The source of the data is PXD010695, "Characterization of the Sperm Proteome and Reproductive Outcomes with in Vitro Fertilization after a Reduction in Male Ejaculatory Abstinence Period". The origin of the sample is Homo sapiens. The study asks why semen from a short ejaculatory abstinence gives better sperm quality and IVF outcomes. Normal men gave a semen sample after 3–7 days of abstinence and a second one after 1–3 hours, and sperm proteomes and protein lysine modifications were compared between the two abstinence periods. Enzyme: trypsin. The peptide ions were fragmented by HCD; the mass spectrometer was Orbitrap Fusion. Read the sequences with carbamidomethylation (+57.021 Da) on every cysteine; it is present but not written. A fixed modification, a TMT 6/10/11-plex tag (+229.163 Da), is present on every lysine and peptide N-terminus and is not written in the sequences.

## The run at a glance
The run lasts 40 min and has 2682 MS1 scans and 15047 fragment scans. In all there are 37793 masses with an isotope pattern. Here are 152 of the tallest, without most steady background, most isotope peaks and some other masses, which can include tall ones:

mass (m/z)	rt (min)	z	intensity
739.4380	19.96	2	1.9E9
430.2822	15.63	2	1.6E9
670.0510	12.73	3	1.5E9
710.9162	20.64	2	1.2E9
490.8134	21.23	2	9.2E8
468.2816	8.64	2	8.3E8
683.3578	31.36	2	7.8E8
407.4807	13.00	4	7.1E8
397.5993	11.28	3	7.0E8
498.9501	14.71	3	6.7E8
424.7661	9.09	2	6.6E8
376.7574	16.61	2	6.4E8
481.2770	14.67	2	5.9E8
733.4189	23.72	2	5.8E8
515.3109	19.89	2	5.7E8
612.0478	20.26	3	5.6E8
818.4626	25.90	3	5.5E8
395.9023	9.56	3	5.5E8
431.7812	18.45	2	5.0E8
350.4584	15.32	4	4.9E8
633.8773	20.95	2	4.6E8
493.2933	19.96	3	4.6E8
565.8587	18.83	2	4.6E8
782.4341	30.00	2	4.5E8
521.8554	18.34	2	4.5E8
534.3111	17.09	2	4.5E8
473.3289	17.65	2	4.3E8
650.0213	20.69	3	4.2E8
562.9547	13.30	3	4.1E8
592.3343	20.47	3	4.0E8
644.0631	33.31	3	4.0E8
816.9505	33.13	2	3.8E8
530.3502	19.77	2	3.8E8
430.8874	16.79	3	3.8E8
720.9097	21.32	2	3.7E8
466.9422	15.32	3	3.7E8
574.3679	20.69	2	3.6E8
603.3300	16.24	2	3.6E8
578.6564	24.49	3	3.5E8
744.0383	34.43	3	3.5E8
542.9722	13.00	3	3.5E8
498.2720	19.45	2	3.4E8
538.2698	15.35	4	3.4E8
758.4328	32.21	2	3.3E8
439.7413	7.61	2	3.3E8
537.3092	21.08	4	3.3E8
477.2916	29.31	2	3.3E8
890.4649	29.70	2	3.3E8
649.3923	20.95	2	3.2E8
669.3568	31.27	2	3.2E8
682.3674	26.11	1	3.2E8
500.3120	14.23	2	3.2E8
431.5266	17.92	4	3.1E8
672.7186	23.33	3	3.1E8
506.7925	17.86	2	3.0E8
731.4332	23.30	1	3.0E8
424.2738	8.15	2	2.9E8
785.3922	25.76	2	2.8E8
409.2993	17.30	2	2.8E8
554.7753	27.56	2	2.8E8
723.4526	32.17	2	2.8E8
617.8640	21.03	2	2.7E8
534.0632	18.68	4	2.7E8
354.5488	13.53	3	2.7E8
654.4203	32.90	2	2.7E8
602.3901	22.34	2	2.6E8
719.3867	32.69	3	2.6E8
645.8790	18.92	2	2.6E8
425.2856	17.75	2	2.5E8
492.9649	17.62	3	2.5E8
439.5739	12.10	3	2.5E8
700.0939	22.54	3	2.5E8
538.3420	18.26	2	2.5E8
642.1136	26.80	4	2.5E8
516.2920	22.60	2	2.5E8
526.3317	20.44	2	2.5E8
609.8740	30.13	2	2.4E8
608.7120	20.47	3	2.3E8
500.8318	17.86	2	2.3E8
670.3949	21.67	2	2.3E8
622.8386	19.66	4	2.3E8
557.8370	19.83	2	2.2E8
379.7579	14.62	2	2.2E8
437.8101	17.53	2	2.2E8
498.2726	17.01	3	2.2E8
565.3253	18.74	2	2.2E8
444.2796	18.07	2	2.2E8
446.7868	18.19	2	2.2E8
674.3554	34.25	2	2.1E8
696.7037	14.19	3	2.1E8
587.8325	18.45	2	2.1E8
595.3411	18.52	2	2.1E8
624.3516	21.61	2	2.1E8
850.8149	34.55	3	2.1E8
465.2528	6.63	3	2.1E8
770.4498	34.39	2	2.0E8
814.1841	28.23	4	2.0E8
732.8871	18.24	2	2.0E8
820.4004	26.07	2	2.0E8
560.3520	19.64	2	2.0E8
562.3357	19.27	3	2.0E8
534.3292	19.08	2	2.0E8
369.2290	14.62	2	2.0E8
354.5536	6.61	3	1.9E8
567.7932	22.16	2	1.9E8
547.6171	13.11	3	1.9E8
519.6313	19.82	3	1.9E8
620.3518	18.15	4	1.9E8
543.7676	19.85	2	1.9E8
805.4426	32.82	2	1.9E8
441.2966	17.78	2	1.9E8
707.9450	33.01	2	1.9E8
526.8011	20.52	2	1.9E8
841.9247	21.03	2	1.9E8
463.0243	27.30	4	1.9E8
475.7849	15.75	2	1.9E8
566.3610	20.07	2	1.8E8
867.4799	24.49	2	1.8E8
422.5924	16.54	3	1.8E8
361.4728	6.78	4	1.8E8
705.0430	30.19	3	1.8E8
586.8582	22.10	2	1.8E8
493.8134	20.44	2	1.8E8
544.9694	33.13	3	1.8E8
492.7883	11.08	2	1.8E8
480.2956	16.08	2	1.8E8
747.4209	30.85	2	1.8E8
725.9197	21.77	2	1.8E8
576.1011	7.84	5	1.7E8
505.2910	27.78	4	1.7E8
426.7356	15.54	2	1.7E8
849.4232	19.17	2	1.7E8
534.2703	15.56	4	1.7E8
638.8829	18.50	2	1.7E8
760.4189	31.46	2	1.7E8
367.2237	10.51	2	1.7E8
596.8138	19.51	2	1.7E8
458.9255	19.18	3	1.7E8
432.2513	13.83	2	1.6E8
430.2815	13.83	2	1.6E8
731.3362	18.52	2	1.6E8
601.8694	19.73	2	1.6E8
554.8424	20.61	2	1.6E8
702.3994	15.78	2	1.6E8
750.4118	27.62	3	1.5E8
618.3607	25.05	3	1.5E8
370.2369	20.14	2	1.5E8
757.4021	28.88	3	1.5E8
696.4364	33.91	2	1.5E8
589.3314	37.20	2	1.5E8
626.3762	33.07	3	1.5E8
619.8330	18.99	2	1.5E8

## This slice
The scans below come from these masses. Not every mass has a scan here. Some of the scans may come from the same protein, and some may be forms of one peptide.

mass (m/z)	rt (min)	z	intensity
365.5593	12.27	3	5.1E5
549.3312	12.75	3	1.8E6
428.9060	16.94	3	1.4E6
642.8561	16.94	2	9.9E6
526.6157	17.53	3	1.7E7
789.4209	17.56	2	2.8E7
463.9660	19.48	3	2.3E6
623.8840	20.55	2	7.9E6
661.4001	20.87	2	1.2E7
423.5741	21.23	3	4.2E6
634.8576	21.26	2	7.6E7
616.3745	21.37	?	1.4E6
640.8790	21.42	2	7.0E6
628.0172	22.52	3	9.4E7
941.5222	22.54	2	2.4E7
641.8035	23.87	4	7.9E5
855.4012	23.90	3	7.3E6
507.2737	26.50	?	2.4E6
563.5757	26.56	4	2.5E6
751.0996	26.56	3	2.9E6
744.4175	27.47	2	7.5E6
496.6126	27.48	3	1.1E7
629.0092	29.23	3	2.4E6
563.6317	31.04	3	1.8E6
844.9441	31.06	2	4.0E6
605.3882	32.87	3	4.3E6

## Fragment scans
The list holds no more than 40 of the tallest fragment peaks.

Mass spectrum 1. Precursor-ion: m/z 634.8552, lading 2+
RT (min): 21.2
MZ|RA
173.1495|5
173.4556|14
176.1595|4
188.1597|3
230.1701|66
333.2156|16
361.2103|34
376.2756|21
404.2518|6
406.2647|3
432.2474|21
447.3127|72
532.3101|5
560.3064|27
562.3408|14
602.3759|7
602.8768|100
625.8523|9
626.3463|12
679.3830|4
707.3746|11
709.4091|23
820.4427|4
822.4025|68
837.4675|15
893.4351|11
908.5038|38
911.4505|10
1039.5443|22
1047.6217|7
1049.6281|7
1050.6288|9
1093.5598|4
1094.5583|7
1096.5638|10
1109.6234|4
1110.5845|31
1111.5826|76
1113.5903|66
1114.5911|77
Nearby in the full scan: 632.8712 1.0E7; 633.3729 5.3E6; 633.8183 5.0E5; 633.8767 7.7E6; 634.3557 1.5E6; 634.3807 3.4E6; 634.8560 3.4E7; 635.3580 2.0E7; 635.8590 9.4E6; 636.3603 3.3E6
Ions assigned: 230.1701 -> cleaved tag; 333.2156 -> a1; 361.2103 -> b1; 376.2756 -> y1; 404.2518 -> a2; 432.2474 -> b2; 447.3127 -> y2; 532.3101 -> a3; 560.3064 -> b3; 562.3408 -> y3; 625.8523 -> p-H2O^2+; 626.3463 -> p-NH3^2+; 679.3830 -> a4; 707.3746 -> b4; 709.4091 -> y4; 820.4427 -> y5-NH3; 822.4025 -> b5; 837.4675 -> y5; 893.4351 -> b6; 908.5038 -> y6
Proposed sequence: MAQFDAK (99%)
Protein: Elongation factor 1-gamma (EEF1G, P26641)

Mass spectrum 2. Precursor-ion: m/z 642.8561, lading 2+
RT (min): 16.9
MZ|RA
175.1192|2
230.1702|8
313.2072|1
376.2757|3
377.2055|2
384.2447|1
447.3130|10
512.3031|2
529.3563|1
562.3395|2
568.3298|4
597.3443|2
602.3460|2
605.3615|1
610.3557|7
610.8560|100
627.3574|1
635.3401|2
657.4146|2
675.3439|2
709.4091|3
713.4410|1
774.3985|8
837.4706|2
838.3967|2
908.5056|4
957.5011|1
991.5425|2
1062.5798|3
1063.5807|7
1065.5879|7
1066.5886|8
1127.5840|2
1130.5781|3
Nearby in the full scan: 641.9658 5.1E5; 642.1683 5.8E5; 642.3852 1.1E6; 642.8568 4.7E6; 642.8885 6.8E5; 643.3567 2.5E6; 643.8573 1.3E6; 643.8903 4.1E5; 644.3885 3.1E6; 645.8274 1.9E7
Compared with scan 1, this peptide measures about 16.00 Da heavier. The peaks in common include that scan's y1, y2, y3, y4, y5 and y6. Shifted by that mass: that scan's b1 to 377.2055, b5 to 838.3967.
Ions assigned: 230.1702 -> cleaved tag; 376.2757 -> y1; 377.2055 -> b1; 384.2447 -> b2-CH4SO; 447.3130 -> y2; 512.3031 -> b3-CH4SO; 562.3395 -> y3; 610.8560 -> p-CH4SO^2+; 709.4091 -> y4; 774.3985 -> b5-CH4SO; 837.4706 -> y5; 838.3967 -> b5; 908.5056 -> y6
Proposed sequence: M(ox)AQFDAK (90%)
Protein: Elongation factor 1-gamma (EEF1G, P26641)

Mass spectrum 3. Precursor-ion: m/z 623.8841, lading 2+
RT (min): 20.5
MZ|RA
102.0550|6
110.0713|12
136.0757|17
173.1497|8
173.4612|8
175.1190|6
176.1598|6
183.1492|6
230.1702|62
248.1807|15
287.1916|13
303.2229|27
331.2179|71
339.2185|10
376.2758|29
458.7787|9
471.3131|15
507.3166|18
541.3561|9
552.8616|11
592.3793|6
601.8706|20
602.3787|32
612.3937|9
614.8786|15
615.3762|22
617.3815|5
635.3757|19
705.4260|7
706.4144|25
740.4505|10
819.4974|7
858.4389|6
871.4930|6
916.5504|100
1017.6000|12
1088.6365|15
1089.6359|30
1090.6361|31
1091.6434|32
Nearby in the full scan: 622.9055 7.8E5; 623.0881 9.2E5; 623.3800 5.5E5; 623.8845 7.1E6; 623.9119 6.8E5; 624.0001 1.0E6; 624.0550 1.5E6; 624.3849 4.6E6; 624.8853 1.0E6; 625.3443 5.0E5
Ions assigned: 230.1702 -> cleaved tag; 303.2229 -> a1; 331.2179 -> b1; 376.2758 -> y1; 458.7787 -> y6^2+; 507.3166 -> y2; 541.3561 -> b3; 612.3937 -> b4; 614.8786 -> p-H2O^2+; 615.3762 -> p-NH3^2+; 635.3757 -> y3; 706.4144 -> y4; 740.4505 -> b5; 819.4974 -> y5; 871.4930 -> b6; 916.5504 -> y6
Proposed sequence: TPLAQMK (99%)
Protein: Cilia- and flagella-associated protein 44 (CFAP44, Q96MT7)

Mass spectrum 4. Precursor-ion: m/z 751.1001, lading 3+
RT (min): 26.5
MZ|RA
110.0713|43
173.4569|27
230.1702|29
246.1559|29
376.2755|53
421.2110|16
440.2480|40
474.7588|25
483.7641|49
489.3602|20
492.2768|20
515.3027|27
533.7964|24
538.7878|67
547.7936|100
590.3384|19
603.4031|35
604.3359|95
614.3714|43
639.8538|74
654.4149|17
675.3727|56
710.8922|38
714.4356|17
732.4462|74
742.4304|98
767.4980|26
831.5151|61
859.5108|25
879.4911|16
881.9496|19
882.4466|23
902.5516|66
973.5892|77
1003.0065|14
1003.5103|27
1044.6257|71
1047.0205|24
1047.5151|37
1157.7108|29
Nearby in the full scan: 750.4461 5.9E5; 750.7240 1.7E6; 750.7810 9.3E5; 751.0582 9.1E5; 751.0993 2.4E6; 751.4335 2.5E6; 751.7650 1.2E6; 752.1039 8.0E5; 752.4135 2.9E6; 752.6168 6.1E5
Ions assigned: 110.0713 -> H immonium; 230.1702 -> cleaved tag; 376.2755 -> y1; 440.2480 -> b6^2+; 474.7588 -> b7-H2O^2+; 483.7641 -> b7^2+; 489.3602 -> y2; 515.3027 -> b3; 538.7878 -> b8-H2O^2+; 547.7936 -> b8^2+; 603.4031 -> y3; 604.3359 -> b9^2+; 614.3714 -> b4; 639.8538 -> b10^2+; 675.3727 -> b11^2+; 710.8922 -> b12^2+; 714.4356 -> y4-H2O; 732.4462 -> y4; 742.4304 -> b5; 831.5151 -> y5; 879.4911 -> b6; 902.5516 -> y6; 973.5892 -> y7; 1044.6257 -> y8; 1157.7108 -> y9
Proposed sequence: DAVVQHSQLAAAVENLK (99%)
Protein: Exocyst complex component 3 (EXOC3, O60645)

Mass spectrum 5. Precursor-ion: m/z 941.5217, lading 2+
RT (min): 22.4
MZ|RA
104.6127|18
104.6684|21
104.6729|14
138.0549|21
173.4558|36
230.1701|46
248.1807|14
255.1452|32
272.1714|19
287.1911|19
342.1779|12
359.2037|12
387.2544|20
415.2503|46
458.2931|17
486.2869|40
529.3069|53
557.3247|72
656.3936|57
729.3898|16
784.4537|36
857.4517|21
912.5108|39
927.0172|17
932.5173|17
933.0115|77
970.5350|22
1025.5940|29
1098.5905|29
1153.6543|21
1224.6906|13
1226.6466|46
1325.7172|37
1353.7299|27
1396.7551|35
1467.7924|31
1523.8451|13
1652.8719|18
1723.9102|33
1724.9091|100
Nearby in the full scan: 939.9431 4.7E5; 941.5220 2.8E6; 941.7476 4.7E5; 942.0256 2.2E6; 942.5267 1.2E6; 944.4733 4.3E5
Ions assigned: 230.1701 -> cleaved tag; 255.1452 -> y2-NH3; 272.1714 -> y2; 287.1911 -> b1; 342.1779 -> y3-NH3; 359.2037 -> y3; 387.2544 -> a2; 415.2503 -> b2; 458.2931 -> a3; 486.2869 -> b3; 529.3069 -> y5; 557.3247 -> b4; 656.3936 -> b5; 729.3898 -> y7; 784.4537 -> b6; 857.4517 -> y8; 912.5108 -> b7; 932.5173 -> p-H2O^2+; 933.0115 -> p-NH3^2+; 970.5350 -> y9; 1025.5940 -> b8; 1098.5905 -> y10; 1153.6543 -> b9; 1224.6906 -> b10; 1226.6466 -> y11; 1325.7172 -> y12; 1353.7299 -> b11; 1396.7551 -> y13; 1467.7924 -> y14; 1523.8451 -> b13
Proposed sequence: GQAAVQQLQAEGLSPR (99%)
Protein: Carbonyl reductase [NADPH] 1 (CBR1, P16152) (or a close relative)

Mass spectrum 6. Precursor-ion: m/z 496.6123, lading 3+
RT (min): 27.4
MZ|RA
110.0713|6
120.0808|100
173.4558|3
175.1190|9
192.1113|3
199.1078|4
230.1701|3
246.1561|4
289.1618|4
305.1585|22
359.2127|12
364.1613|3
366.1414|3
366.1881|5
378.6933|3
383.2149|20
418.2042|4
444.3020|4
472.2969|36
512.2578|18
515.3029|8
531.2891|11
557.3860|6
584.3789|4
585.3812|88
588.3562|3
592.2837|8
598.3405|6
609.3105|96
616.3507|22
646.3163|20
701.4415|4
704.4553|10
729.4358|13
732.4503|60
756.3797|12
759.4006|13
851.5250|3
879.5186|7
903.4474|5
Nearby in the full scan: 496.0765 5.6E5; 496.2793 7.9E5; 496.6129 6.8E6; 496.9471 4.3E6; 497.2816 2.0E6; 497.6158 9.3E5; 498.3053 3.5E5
Ions assigned: 110.0713 -> H immonium; 120.0808 -> F immonium; 175.1190 -> y1; 192.1113 -> y3^2+; 230.1701 -> cleaved tag; 246.1561 -> y2; 305.1585 -> y5^2+; 359.2127 -> b1; 364.1613 -> internal PEH; 366.1881 -> y3-NH3; 378.6933 -> y6^2+; 383.2149 -> y3; 444.3020 -> a2; 472.2969 -> b2; 512.2578 -> y4; 557.3860 -> a3; 585.3812 -> b3; 592.2837 -> y5-NH3; 609.3105 -> y5; 704.4553 -> a4; 732.4503 -> b4; 756.3797 -> y6; 851.5250 -> a5; 879.5186 -> b5; 903.4474 -> y7
Proposed sequence: ELLFFPEHAR (99%)
Protein: Protein SPATA31F1 (SPATA31F1, Q6ZU69) (or a close relative)

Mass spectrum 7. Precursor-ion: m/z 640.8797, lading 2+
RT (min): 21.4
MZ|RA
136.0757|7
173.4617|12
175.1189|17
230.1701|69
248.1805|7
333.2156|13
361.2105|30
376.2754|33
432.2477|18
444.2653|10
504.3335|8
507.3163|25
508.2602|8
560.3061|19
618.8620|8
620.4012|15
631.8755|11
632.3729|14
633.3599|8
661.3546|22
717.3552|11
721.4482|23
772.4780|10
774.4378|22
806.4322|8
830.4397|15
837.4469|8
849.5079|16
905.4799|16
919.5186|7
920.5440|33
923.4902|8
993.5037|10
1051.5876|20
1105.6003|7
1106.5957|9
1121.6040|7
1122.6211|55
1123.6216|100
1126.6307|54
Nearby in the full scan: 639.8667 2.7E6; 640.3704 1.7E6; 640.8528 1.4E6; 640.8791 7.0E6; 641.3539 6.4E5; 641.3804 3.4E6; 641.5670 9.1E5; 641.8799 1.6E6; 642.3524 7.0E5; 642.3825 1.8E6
Ions assigned: 230.1701 -> cleaved tag; 333.2156 -> a1; 361.2105 -> b1; 376.2754 -> y1; 432.2477 -> b2; 507.3163 -> y2; 560.3061 -> b3; 620.4012 -> y3; 631.8755 -> p-H2O^2+; 632.3729 -> p-H2O^2+ isotope; 633.3599 -> a4; 661.3546 -> b4; 721.4482 -> y4; 774.4378 -> b5; 849.5079 -> y5; 905.4799 -> b6; 920.5440 -> y6
Proposed sequence: MAQTIMK (99%)
Protein: V-type proton ATPase subunit D (ATP6V1D, Q9Y5K8)

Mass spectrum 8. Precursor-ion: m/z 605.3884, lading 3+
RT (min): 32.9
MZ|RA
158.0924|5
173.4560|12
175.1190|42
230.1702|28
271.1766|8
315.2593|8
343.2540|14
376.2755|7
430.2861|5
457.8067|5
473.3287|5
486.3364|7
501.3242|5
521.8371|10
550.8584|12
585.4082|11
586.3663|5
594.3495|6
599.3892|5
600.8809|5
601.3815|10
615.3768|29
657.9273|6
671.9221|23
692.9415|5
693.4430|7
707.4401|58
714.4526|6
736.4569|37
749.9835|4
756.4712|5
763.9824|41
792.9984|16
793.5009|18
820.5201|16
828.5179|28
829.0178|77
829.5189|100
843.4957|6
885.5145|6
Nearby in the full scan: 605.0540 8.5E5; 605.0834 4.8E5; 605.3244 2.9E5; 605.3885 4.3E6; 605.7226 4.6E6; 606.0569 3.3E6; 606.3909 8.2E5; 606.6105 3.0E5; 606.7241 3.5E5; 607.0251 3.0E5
Ions assigned: 158.0924 -> y1-NH3; 175.1190 -> y1; 230.1702 -> cleaved tag; 271.1766 -> y2-NH3; 315.2593 -> a1; 343.2540 -> b1; 430.2861 -> b2; 473.3287 -> a3; 486.3364 -> b5^2+; 501.3242 -> b3; 550.8584 -> b6^2+; 585.4082 -> y5; 599.3892 -> p-H2O^3+; 600.8809 -> y8^2+; 615.3768 -> b7^2+; 671.9221 -> b8^2+; 692.9415 -> y10^2+; 693.4430 -> y10^2+ isotope; 707.4401 -> b9^2+; 714.4526 -> y6; 736.4569 -> y11^2+; 763.9824 -> b10^2+; 820.5201 -> b11^2+; 843.4957 -> y7
Proposed sequence: ISALKEEIALLR (99%)
Protein: Cilia- and flagella-associated protein 44 (CFAP44, Q96MT7)

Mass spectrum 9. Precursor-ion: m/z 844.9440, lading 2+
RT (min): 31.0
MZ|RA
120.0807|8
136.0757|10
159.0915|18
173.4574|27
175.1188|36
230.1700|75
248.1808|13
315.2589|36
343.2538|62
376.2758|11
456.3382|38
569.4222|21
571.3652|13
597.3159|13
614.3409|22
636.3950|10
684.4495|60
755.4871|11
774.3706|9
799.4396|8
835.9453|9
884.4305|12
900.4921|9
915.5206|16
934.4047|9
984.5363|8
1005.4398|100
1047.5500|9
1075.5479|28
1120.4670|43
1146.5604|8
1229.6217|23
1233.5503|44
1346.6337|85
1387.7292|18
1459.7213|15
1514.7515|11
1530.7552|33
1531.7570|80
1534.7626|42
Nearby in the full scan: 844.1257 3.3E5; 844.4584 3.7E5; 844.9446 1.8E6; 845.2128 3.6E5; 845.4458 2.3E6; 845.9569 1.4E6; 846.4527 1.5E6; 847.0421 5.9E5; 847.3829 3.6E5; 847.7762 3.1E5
Ions assigned: 159.0915 -> W immonium; 175.1188 -> y1; 230.1700 -> cleaved tag; 315.2589 -> a1; 343.2538 -> b1; 456.3382 -> b2; 569.4222 -> b3; 597.3159 -> y5-NH3; 614.3409 -> y5; 684.4495 -> b4; 755.4871 -> b5; 774.3706 -> y6; 835.9453 -> p-H2O^2+; 915.5206 -> b6; 934.4047 -> y7; 1005.4398 -> y8; 1047.5500 -> a7; 1075.5479 -> b7; 1120.4670 -> y9; 1229.6217 -> b9; 1233.5503 -> y10; 1346.6337 -> y11
Proposed sequence: ILLN(deam)ACCPGWVR (99%)
Protein: Carbonyl reductase [NADPH] 1 (CBR1, P16152)

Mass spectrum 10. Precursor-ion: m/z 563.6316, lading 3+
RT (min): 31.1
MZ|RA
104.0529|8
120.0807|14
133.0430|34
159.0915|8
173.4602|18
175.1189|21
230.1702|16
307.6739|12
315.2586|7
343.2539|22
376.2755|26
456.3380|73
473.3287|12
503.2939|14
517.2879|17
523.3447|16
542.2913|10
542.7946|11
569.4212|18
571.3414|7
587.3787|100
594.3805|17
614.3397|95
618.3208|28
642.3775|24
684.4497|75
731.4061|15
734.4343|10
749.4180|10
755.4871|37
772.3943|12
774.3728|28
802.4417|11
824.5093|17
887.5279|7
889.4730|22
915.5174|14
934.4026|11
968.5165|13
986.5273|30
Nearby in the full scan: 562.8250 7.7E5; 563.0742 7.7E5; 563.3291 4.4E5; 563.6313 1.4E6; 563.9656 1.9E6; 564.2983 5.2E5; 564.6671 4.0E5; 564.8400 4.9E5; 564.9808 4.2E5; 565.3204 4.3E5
The same neutral mass as scan 9, at another charge and at about the same time. Shared peaks include that scan's b3, b4, b5, b6, y1, y5, y6 and y7.
Ions assigned: 133.0430 -> C(cam) immonium; 159.0915 -> W immonium; 175.1189 -> y1; 230.1702 -> cleaved tag; 307.6739 -> y5^2+; 315.2586 -> a1; 343.2539 -> b1; 456.3380 -> b2; 517.2879 -> y4; 569.4212 -> b3; 614.3397 -> y5; 684.4497 -> b4; 755.4871 -> b5; 774.3728 -> y6; 887.5279 -> a6; 915.5174 -> b6; 934.4026 -> y7
Proposed sequence: ILLN(deam)ACCPGWVR (99%)
Protein: Carbonyl reductase [NADPH] 1 (CBR1, P16152)

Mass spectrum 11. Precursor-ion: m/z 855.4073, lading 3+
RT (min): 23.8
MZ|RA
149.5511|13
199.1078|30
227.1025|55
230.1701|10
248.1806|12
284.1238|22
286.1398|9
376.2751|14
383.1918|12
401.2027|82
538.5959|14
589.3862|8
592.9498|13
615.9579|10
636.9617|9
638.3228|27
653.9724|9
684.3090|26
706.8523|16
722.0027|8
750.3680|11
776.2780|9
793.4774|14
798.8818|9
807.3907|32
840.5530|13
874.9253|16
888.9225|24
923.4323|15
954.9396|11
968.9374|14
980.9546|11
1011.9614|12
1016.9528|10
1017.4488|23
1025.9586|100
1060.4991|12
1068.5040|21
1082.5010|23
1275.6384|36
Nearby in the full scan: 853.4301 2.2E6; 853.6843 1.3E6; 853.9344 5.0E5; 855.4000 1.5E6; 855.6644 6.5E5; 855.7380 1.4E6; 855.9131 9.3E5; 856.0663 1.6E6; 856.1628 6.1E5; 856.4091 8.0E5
Ions assigned: 199.1078 -> internal PE-CO; 227.1025 -> internal PE; 230.1701 -> cleaved tag; 284.1238 -> internal PEG; 286.1398 -> y3-H2O; 383.1918 -> y4-H2O; 401.2027 -> y4; 638.3228 -> b8^2+; 706.8523 -> b9^2+; 750.3680 -> b10^2+; 798.8818 -> b11-NH3^2+; 807.3907 -> b11^2+; 840.5530 -> b5; 888.9225 -> b12^2+; 968.9374 -> b13^2+; 1016.9528 -> b14-H2O^2+; 1017.4488 -> b14-NH3^2+; 1025.9586 -> b14^2+; 1082.5010 -> b15^2+; 1275.6384 -> b8
Proposed sequence: RVELICCDHSNYCNLPEGV (90%)
Protein: Prostate and testis expressed protein 2 (PATE2, Q6UY27)

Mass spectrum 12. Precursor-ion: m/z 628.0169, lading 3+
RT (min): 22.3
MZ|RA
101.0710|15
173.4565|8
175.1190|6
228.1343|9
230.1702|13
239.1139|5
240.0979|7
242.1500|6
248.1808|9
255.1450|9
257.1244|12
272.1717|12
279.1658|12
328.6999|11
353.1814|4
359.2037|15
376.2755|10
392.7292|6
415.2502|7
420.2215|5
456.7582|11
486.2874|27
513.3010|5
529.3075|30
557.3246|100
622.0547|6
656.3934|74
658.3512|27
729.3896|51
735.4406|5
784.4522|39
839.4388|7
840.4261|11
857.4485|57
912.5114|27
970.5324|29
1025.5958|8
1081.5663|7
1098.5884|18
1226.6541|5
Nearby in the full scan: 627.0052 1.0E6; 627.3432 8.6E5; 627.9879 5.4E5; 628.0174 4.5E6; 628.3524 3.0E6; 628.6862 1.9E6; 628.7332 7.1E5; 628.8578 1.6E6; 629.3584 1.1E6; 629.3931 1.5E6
Same neutral mass as scan 5, in a different charge state and at about the same time. Shared peaks include that scan's y2, y3, y5, y7, y8, y9, y10 and y11.
Ions assigned: 101.0710 -> Q immonium; 175.1190 -> y1; 228.1343 -> y4-NH3^2+; 230.1702 -> cleaved tag; 242.1500 -> internal QL; 255.1450 -> y2-NH3; 257.1244 -> internal QQ; 272.1717 -> y2; 359.2037 -> y3; 415.2502 -> b2; 420.2215 -> y8-H2O^2+; 486.2874 -> b3; 529.3075 -> y5; 557.3246 -> b4; 656.3934 -> b5; 658.3512 -> y6; 729.3896 -> y7; 784.4522 -> b6; 839.4388 -> y8-H2O; 840.4261 -> y8-NH3; 857.4485 -> y8; 912.5114 -> b7; 970.5324 -> y9; 1025.5958 -> b8; 1081.5663 -> y10-NH3; 1098.5884 -> y10; 1226.6541 -> y11
Proposed sequence: GQAAVQQLQAEGLSPR (99%)
Protein: Carbonyl reductase [NADPH] 1 (CBR1, P16152) (or a close relative)

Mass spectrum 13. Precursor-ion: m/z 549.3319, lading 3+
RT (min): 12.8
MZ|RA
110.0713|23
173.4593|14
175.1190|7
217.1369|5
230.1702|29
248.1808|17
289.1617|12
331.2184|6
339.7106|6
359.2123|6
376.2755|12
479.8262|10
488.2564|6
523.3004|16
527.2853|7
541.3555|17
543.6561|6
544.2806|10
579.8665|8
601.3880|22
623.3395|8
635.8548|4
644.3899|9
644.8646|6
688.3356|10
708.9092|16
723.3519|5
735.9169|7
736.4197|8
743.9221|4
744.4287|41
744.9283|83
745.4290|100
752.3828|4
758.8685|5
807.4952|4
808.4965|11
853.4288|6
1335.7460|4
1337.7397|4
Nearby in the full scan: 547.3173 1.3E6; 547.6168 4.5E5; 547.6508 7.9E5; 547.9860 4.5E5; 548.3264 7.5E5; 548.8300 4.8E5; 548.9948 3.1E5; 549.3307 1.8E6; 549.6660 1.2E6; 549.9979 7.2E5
Ions assigned: 230.1702 -> cleaved tag; 331.2184 -> a1; 359.2123 -> b1; 376.2755 -> y1; 479.8262 -> y4^2+; 488.2564 -> b2; 523.3004 -> b5^2+; 543.6561 -> p-NH3^3+; 579.8665 -> y6^2+; 601.3880 -> y3; 635.8548 -> b7^2+; 644.3899 -> y7^2+; 688.3356 -> b4
Proposed sequence: EEAEKPQK (99%)
Protein: Protein SPATA31F1 (SPATA31F1, Q6ZU69)

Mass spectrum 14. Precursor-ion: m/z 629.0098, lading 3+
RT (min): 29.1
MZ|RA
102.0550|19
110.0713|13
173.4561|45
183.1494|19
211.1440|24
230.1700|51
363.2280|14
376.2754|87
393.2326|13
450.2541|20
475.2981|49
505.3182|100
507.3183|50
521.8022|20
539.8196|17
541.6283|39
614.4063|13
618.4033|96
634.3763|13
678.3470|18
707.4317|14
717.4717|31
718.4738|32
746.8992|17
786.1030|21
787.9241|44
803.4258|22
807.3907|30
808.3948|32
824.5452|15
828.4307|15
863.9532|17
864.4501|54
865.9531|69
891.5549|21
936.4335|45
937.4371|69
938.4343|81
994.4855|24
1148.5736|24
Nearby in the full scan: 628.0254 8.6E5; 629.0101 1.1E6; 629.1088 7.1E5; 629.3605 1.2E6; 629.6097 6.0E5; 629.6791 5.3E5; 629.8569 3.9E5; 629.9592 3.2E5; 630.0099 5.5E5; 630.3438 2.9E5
Ions assigned: 102.0550 -> E immonium; 230.1700 -> cleaved tag; 376.2754 -> y1; 505.3182 -> y2; 618.4033 -> y3; 634.3763 -> b3; 994.4855 -> b6
Proposed sequence: LYQMNDLCIEK (90%)
Protein: Cilia- and flagella-associated protein 44 (CFAP44, Q96MT7)

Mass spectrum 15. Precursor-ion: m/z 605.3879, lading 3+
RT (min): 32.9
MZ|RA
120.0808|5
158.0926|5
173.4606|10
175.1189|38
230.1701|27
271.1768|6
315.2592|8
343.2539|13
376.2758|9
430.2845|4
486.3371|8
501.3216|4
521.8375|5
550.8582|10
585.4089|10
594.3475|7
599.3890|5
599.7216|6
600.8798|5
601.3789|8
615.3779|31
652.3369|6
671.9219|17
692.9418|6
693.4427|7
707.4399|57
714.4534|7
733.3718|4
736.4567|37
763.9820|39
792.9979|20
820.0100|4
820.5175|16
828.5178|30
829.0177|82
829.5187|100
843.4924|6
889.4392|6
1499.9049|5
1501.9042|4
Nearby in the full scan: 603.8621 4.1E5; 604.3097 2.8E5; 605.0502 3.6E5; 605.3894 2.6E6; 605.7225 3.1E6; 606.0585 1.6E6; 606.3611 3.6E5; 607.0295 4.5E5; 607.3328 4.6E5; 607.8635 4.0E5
Same precursor as scan 8 and at about the same time. Recurring here: that scan's b11^2+, y1, y5, y6, y7, y8^2+, y10^2+ and y11^2+.
Ions assigned: 158.0926 -> y1-NH3; 175.1189 -> y1; 230.1701 -> cleaved tag; 271.1768 -> y2-NH3; 315.2592 -> a1; 343.2539 -> b1; 430.2845 -> b2; 486.3371 -> b5^2+; 501.3216 -> b3; 550.8582 -> b6^2+; 585.4089 -> y5; 599.3890 -> p-H2O^3+; 599.7216 -> p-H2O^3+ isotope; 600.8798 -> y8^2+; 601.3789 -> y8^2+ isotope; 615.3779 -> b7^2+; 671.9219 -> b8^2+; 692.9418 -> y10^2+; 693.4427 -> y10^2+ isotope; 707.4399 -> b9^2+; 714.4534 -> y6; 736.4567 -> y11^2+; 763.9820 -> b10^2+; 820.5175 -> b11^2+; 843.4924 -> y7
Proposed sequence: ISALKEEIALLR (99%)
Protein: Cilia- and flagella-associated protein 44 (CFAP44, Q96MT7)

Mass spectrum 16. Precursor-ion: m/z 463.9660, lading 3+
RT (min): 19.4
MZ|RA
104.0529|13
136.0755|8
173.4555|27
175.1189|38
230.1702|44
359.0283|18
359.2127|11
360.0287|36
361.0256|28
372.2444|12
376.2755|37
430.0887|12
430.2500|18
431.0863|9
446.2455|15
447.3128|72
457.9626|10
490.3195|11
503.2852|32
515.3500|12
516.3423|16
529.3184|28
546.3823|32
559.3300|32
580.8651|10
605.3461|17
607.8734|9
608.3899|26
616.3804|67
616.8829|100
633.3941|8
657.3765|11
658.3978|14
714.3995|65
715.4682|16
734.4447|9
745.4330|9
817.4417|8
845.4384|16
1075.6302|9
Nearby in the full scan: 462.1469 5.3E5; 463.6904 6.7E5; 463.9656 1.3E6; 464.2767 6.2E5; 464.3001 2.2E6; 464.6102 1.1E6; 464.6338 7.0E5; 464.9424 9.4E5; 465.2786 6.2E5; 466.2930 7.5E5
Ions assigned: 175.1189 -> y1; 230.1702 -> cleaved tag; 359.2127 -> b1; 446.2455 -> b2; 457.9626 -> p-H2O^3+; 515.3500 -> y2-NH3; 516.3423 -> y7^2+; 559.3300 -> b3; 608.3899 -> b7^2+; 658.3978 -> b4; 715.4682 -> y4-NH3; 745.4330 -> b5
Proposed sequence: ESIVSLKR (99%)
Protein: Exocyst complex component 3 (EXOC3, O60645)

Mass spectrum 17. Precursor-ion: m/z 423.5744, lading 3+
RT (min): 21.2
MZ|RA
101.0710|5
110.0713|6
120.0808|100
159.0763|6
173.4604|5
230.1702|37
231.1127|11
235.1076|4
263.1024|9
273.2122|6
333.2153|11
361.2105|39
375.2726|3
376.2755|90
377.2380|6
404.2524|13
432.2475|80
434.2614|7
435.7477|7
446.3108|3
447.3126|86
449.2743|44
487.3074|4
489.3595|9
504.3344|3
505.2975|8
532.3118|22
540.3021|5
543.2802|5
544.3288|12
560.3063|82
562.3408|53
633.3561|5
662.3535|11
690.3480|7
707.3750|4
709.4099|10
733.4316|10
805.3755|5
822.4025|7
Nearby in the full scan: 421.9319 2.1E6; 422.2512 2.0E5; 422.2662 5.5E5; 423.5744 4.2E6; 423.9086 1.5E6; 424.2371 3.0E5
The same neutral mass as scan 1, in a different charge state and at about the same time. The peaks in common include scan 1's b2, b3, b4, b5, y1, y2, y3 and y4.
Ions assigned: 101.0710 -> Q immonium; 120.0808 -> F immonium; 230.1702 -> cleaved tag; 235.1076 -> internal FD-CO; 263.1024 -> internal FD; 333.2153 -> a1; 361.2105 -> b1; 376.2755 -> y1; 404.2524 -> a2; 432.2475 -> b2; 447.3126 -> y2; 532.3118 -> a3; 543.2802 -> b3-NH3; 544.3288 -> y3-H2O; 560.3063 -> b3; 562.3408 -> y3; 690.3480 -> b4-NH3; 707.3750 -> b4; 709.4099 -> y4; 805.3755 -> b5-NH3; 822.4025 -> b5
Proposed sequence: MAQFDAK (99%)
Protein: Elongation factor 1-gamma (EEF1G, P26641)

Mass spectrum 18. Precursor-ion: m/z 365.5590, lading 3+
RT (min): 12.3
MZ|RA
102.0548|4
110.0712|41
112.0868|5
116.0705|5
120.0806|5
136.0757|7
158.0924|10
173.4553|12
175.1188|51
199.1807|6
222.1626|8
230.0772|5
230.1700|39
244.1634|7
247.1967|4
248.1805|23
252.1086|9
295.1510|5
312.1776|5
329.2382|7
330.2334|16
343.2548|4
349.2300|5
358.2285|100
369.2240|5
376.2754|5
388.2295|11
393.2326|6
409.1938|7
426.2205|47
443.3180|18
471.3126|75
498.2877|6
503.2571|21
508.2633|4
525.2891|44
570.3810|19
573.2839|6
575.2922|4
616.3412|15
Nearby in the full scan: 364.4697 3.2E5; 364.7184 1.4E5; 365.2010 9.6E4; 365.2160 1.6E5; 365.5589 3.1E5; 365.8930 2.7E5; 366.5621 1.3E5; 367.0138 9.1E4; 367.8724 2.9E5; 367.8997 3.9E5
Ions assigned: 110.0712 -> H immonium; 112.0868 -> R-NH3 immonium; 158.0924 -> y1-NH3; 175.1188 -> y1; 230.1700 -> cleaved tag; 252.1086 -> internal GGH; 295.1510 -> y2-NH3; 312.1776 -> y2; 330.2334 -> a1; 358.2285 -> b1; 369.2240 -> y7^2+; 409.1938 -> y4-NH3; 426.2205 -> y4; 443.3180 -> a2; 471.3126 -> b2; 508.2633 -> y5-NH3; 525.2891 -> y5; 570.3810 -> b3
Proposed sequence: QIVVGGHR (99%)
Protein: Protein GREB1 (GREB1, Q4ZG55)

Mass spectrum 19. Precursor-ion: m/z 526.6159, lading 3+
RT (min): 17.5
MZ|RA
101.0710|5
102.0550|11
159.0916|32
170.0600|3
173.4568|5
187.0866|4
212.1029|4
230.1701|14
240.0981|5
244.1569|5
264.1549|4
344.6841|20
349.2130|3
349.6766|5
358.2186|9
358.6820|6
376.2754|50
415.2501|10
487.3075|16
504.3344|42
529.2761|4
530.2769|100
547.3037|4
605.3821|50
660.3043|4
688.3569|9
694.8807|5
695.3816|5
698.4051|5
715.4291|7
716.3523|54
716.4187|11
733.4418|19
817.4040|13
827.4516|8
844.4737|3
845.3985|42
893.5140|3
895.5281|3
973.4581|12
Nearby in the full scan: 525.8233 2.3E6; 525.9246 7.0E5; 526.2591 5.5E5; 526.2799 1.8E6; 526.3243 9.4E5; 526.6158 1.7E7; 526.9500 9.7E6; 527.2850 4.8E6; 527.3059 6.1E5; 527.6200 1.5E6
Ions assigned: 101.0710 -> Q immonium; 102.0550 -> E immonium; 159.0916 -> W immonium; 230.1701 -> cleaved tag; 244.1569 -> y2-NH3^2+; 358.2186 -> y4-H2O^2+; 376.2754 -> y1; 415.2501 -> b2; 487.3075 -> y2-NH3; 504.3344 -> y2; 530.2769 -> b3; 605.3821 -> y3; 688.3569 -> a4; 715.4291 -> y4-H2O; 716.3523 -> b4; 716.4187 -> y4-NH3; 733.4418 -> y4; 817.4040 -> a5; 844.4737 -> y5-H2O; 845.3985 -> b5; 973.4581 -> b6
Proposed sequence: GQDWEQTQK (99%)
Protein: Deaminated glutathione amidase (NIT1, Q86X76)

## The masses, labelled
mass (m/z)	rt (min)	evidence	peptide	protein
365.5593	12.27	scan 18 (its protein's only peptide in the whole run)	QIVVGGHR	GREB1 (rests on one peptide)
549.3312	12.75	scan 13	EEAEKPQK	SPATA31F1
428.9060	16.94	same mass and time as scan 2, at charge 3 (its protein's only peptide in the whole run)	M(ox)AQFDAK	EEF1G (rests on one peptide)
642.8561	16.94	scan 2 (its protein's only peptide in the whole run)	M(ox)AQFDAK	EEF1G (rests on one peptide)
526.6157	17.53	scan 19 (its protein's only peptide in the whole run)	GQDWEQTQK	NIT1 (rests on one peptide)
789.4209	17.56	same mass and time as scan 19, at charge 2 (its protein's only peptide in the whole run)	GQDWEQTQK	NIT1 (rests on one peptide)
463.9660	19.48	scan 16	ESIVSLKR	EXOC3
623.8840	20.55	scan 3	TPLAQMK	CFAP44
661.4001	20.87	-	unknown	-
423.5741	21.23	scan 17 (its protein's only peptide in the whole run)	MAQFDAK	EEF1G (rests on one peptide)
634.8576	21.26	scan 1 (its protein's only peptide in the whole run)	MAQFDAK	EEF1G (rests on one peptide)
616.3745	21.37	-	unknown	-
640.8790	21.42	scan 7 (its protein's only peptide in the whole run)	MAQTIMK	ATP6V1D (rests on one peptide)
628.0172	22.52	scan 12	GQAAVQQLQAEGLSPR	CBR1 (or a close relative)
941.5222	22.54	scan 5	GQAAVQQLQAEGLSPR	CBR1 (or a close relative)
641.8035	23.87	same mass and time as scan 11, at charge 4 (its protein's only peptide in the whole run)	RVELICCDHSNYCNLPEGV	PATE2 (rests on one peptide)
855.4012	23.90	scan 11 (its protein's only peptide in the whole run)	RVELICCDHSNYCNLPEGV	PATE2 (rests on one peptide)
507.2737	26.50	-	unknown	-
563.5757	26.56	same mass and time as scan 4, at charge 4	DAVVQHSQLAAAVENLK	EXOC3
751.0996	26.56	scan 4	DAVVQHSQLAAAVENLK	EXOC3
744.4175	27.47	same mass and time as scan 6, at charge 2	ELLFFPEHAR	SPATA31F1 (or a close relative)
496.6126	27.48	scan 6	ELLFFPEHAR	SPATA31F1 (or a close relative)
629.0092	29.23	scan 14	LYQMNDLCIEK	CFAP44
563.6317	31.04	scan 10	ILLN(deam)ACCPGWVR	CBR1
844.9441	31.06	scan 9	ILLN(deam)ACCPGWVR	CBR1
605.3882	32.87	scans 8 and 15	ISALKEEIALLR	CFAP44

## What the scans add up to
- Scans 3, 8, 14 and 15: 3 peptides of Cilia- and flagella-associated protein 44 (CFAP44, Q96MT7). These scans cover residues 503-509, 1767-1777 and 1820-1831 of its 1854 residues.
- Scans 4 and 16: 2 peptides of Exocyst complex component 3 (EXOC3, O60645). These scans cover residues 101-117 and 502-509 of its 745 residues.
- Scans 5, 9, 10 and 12: 2 peptides of Carbonyl reductase [NADPH] 1 (CBR1, P16152). These scans cover residues 43-58 and 221-232 of its 277 residues. 1 of the peptides could also come from a close relative.
- Scans 6 and 13: 2 peptides of Protein SPATA31F1 (SPATA31F1, Q6ZU69). These scans cover residues 70-77 and 580-589 of its 1335 residues. 1 of the peptides could also come from a close relative.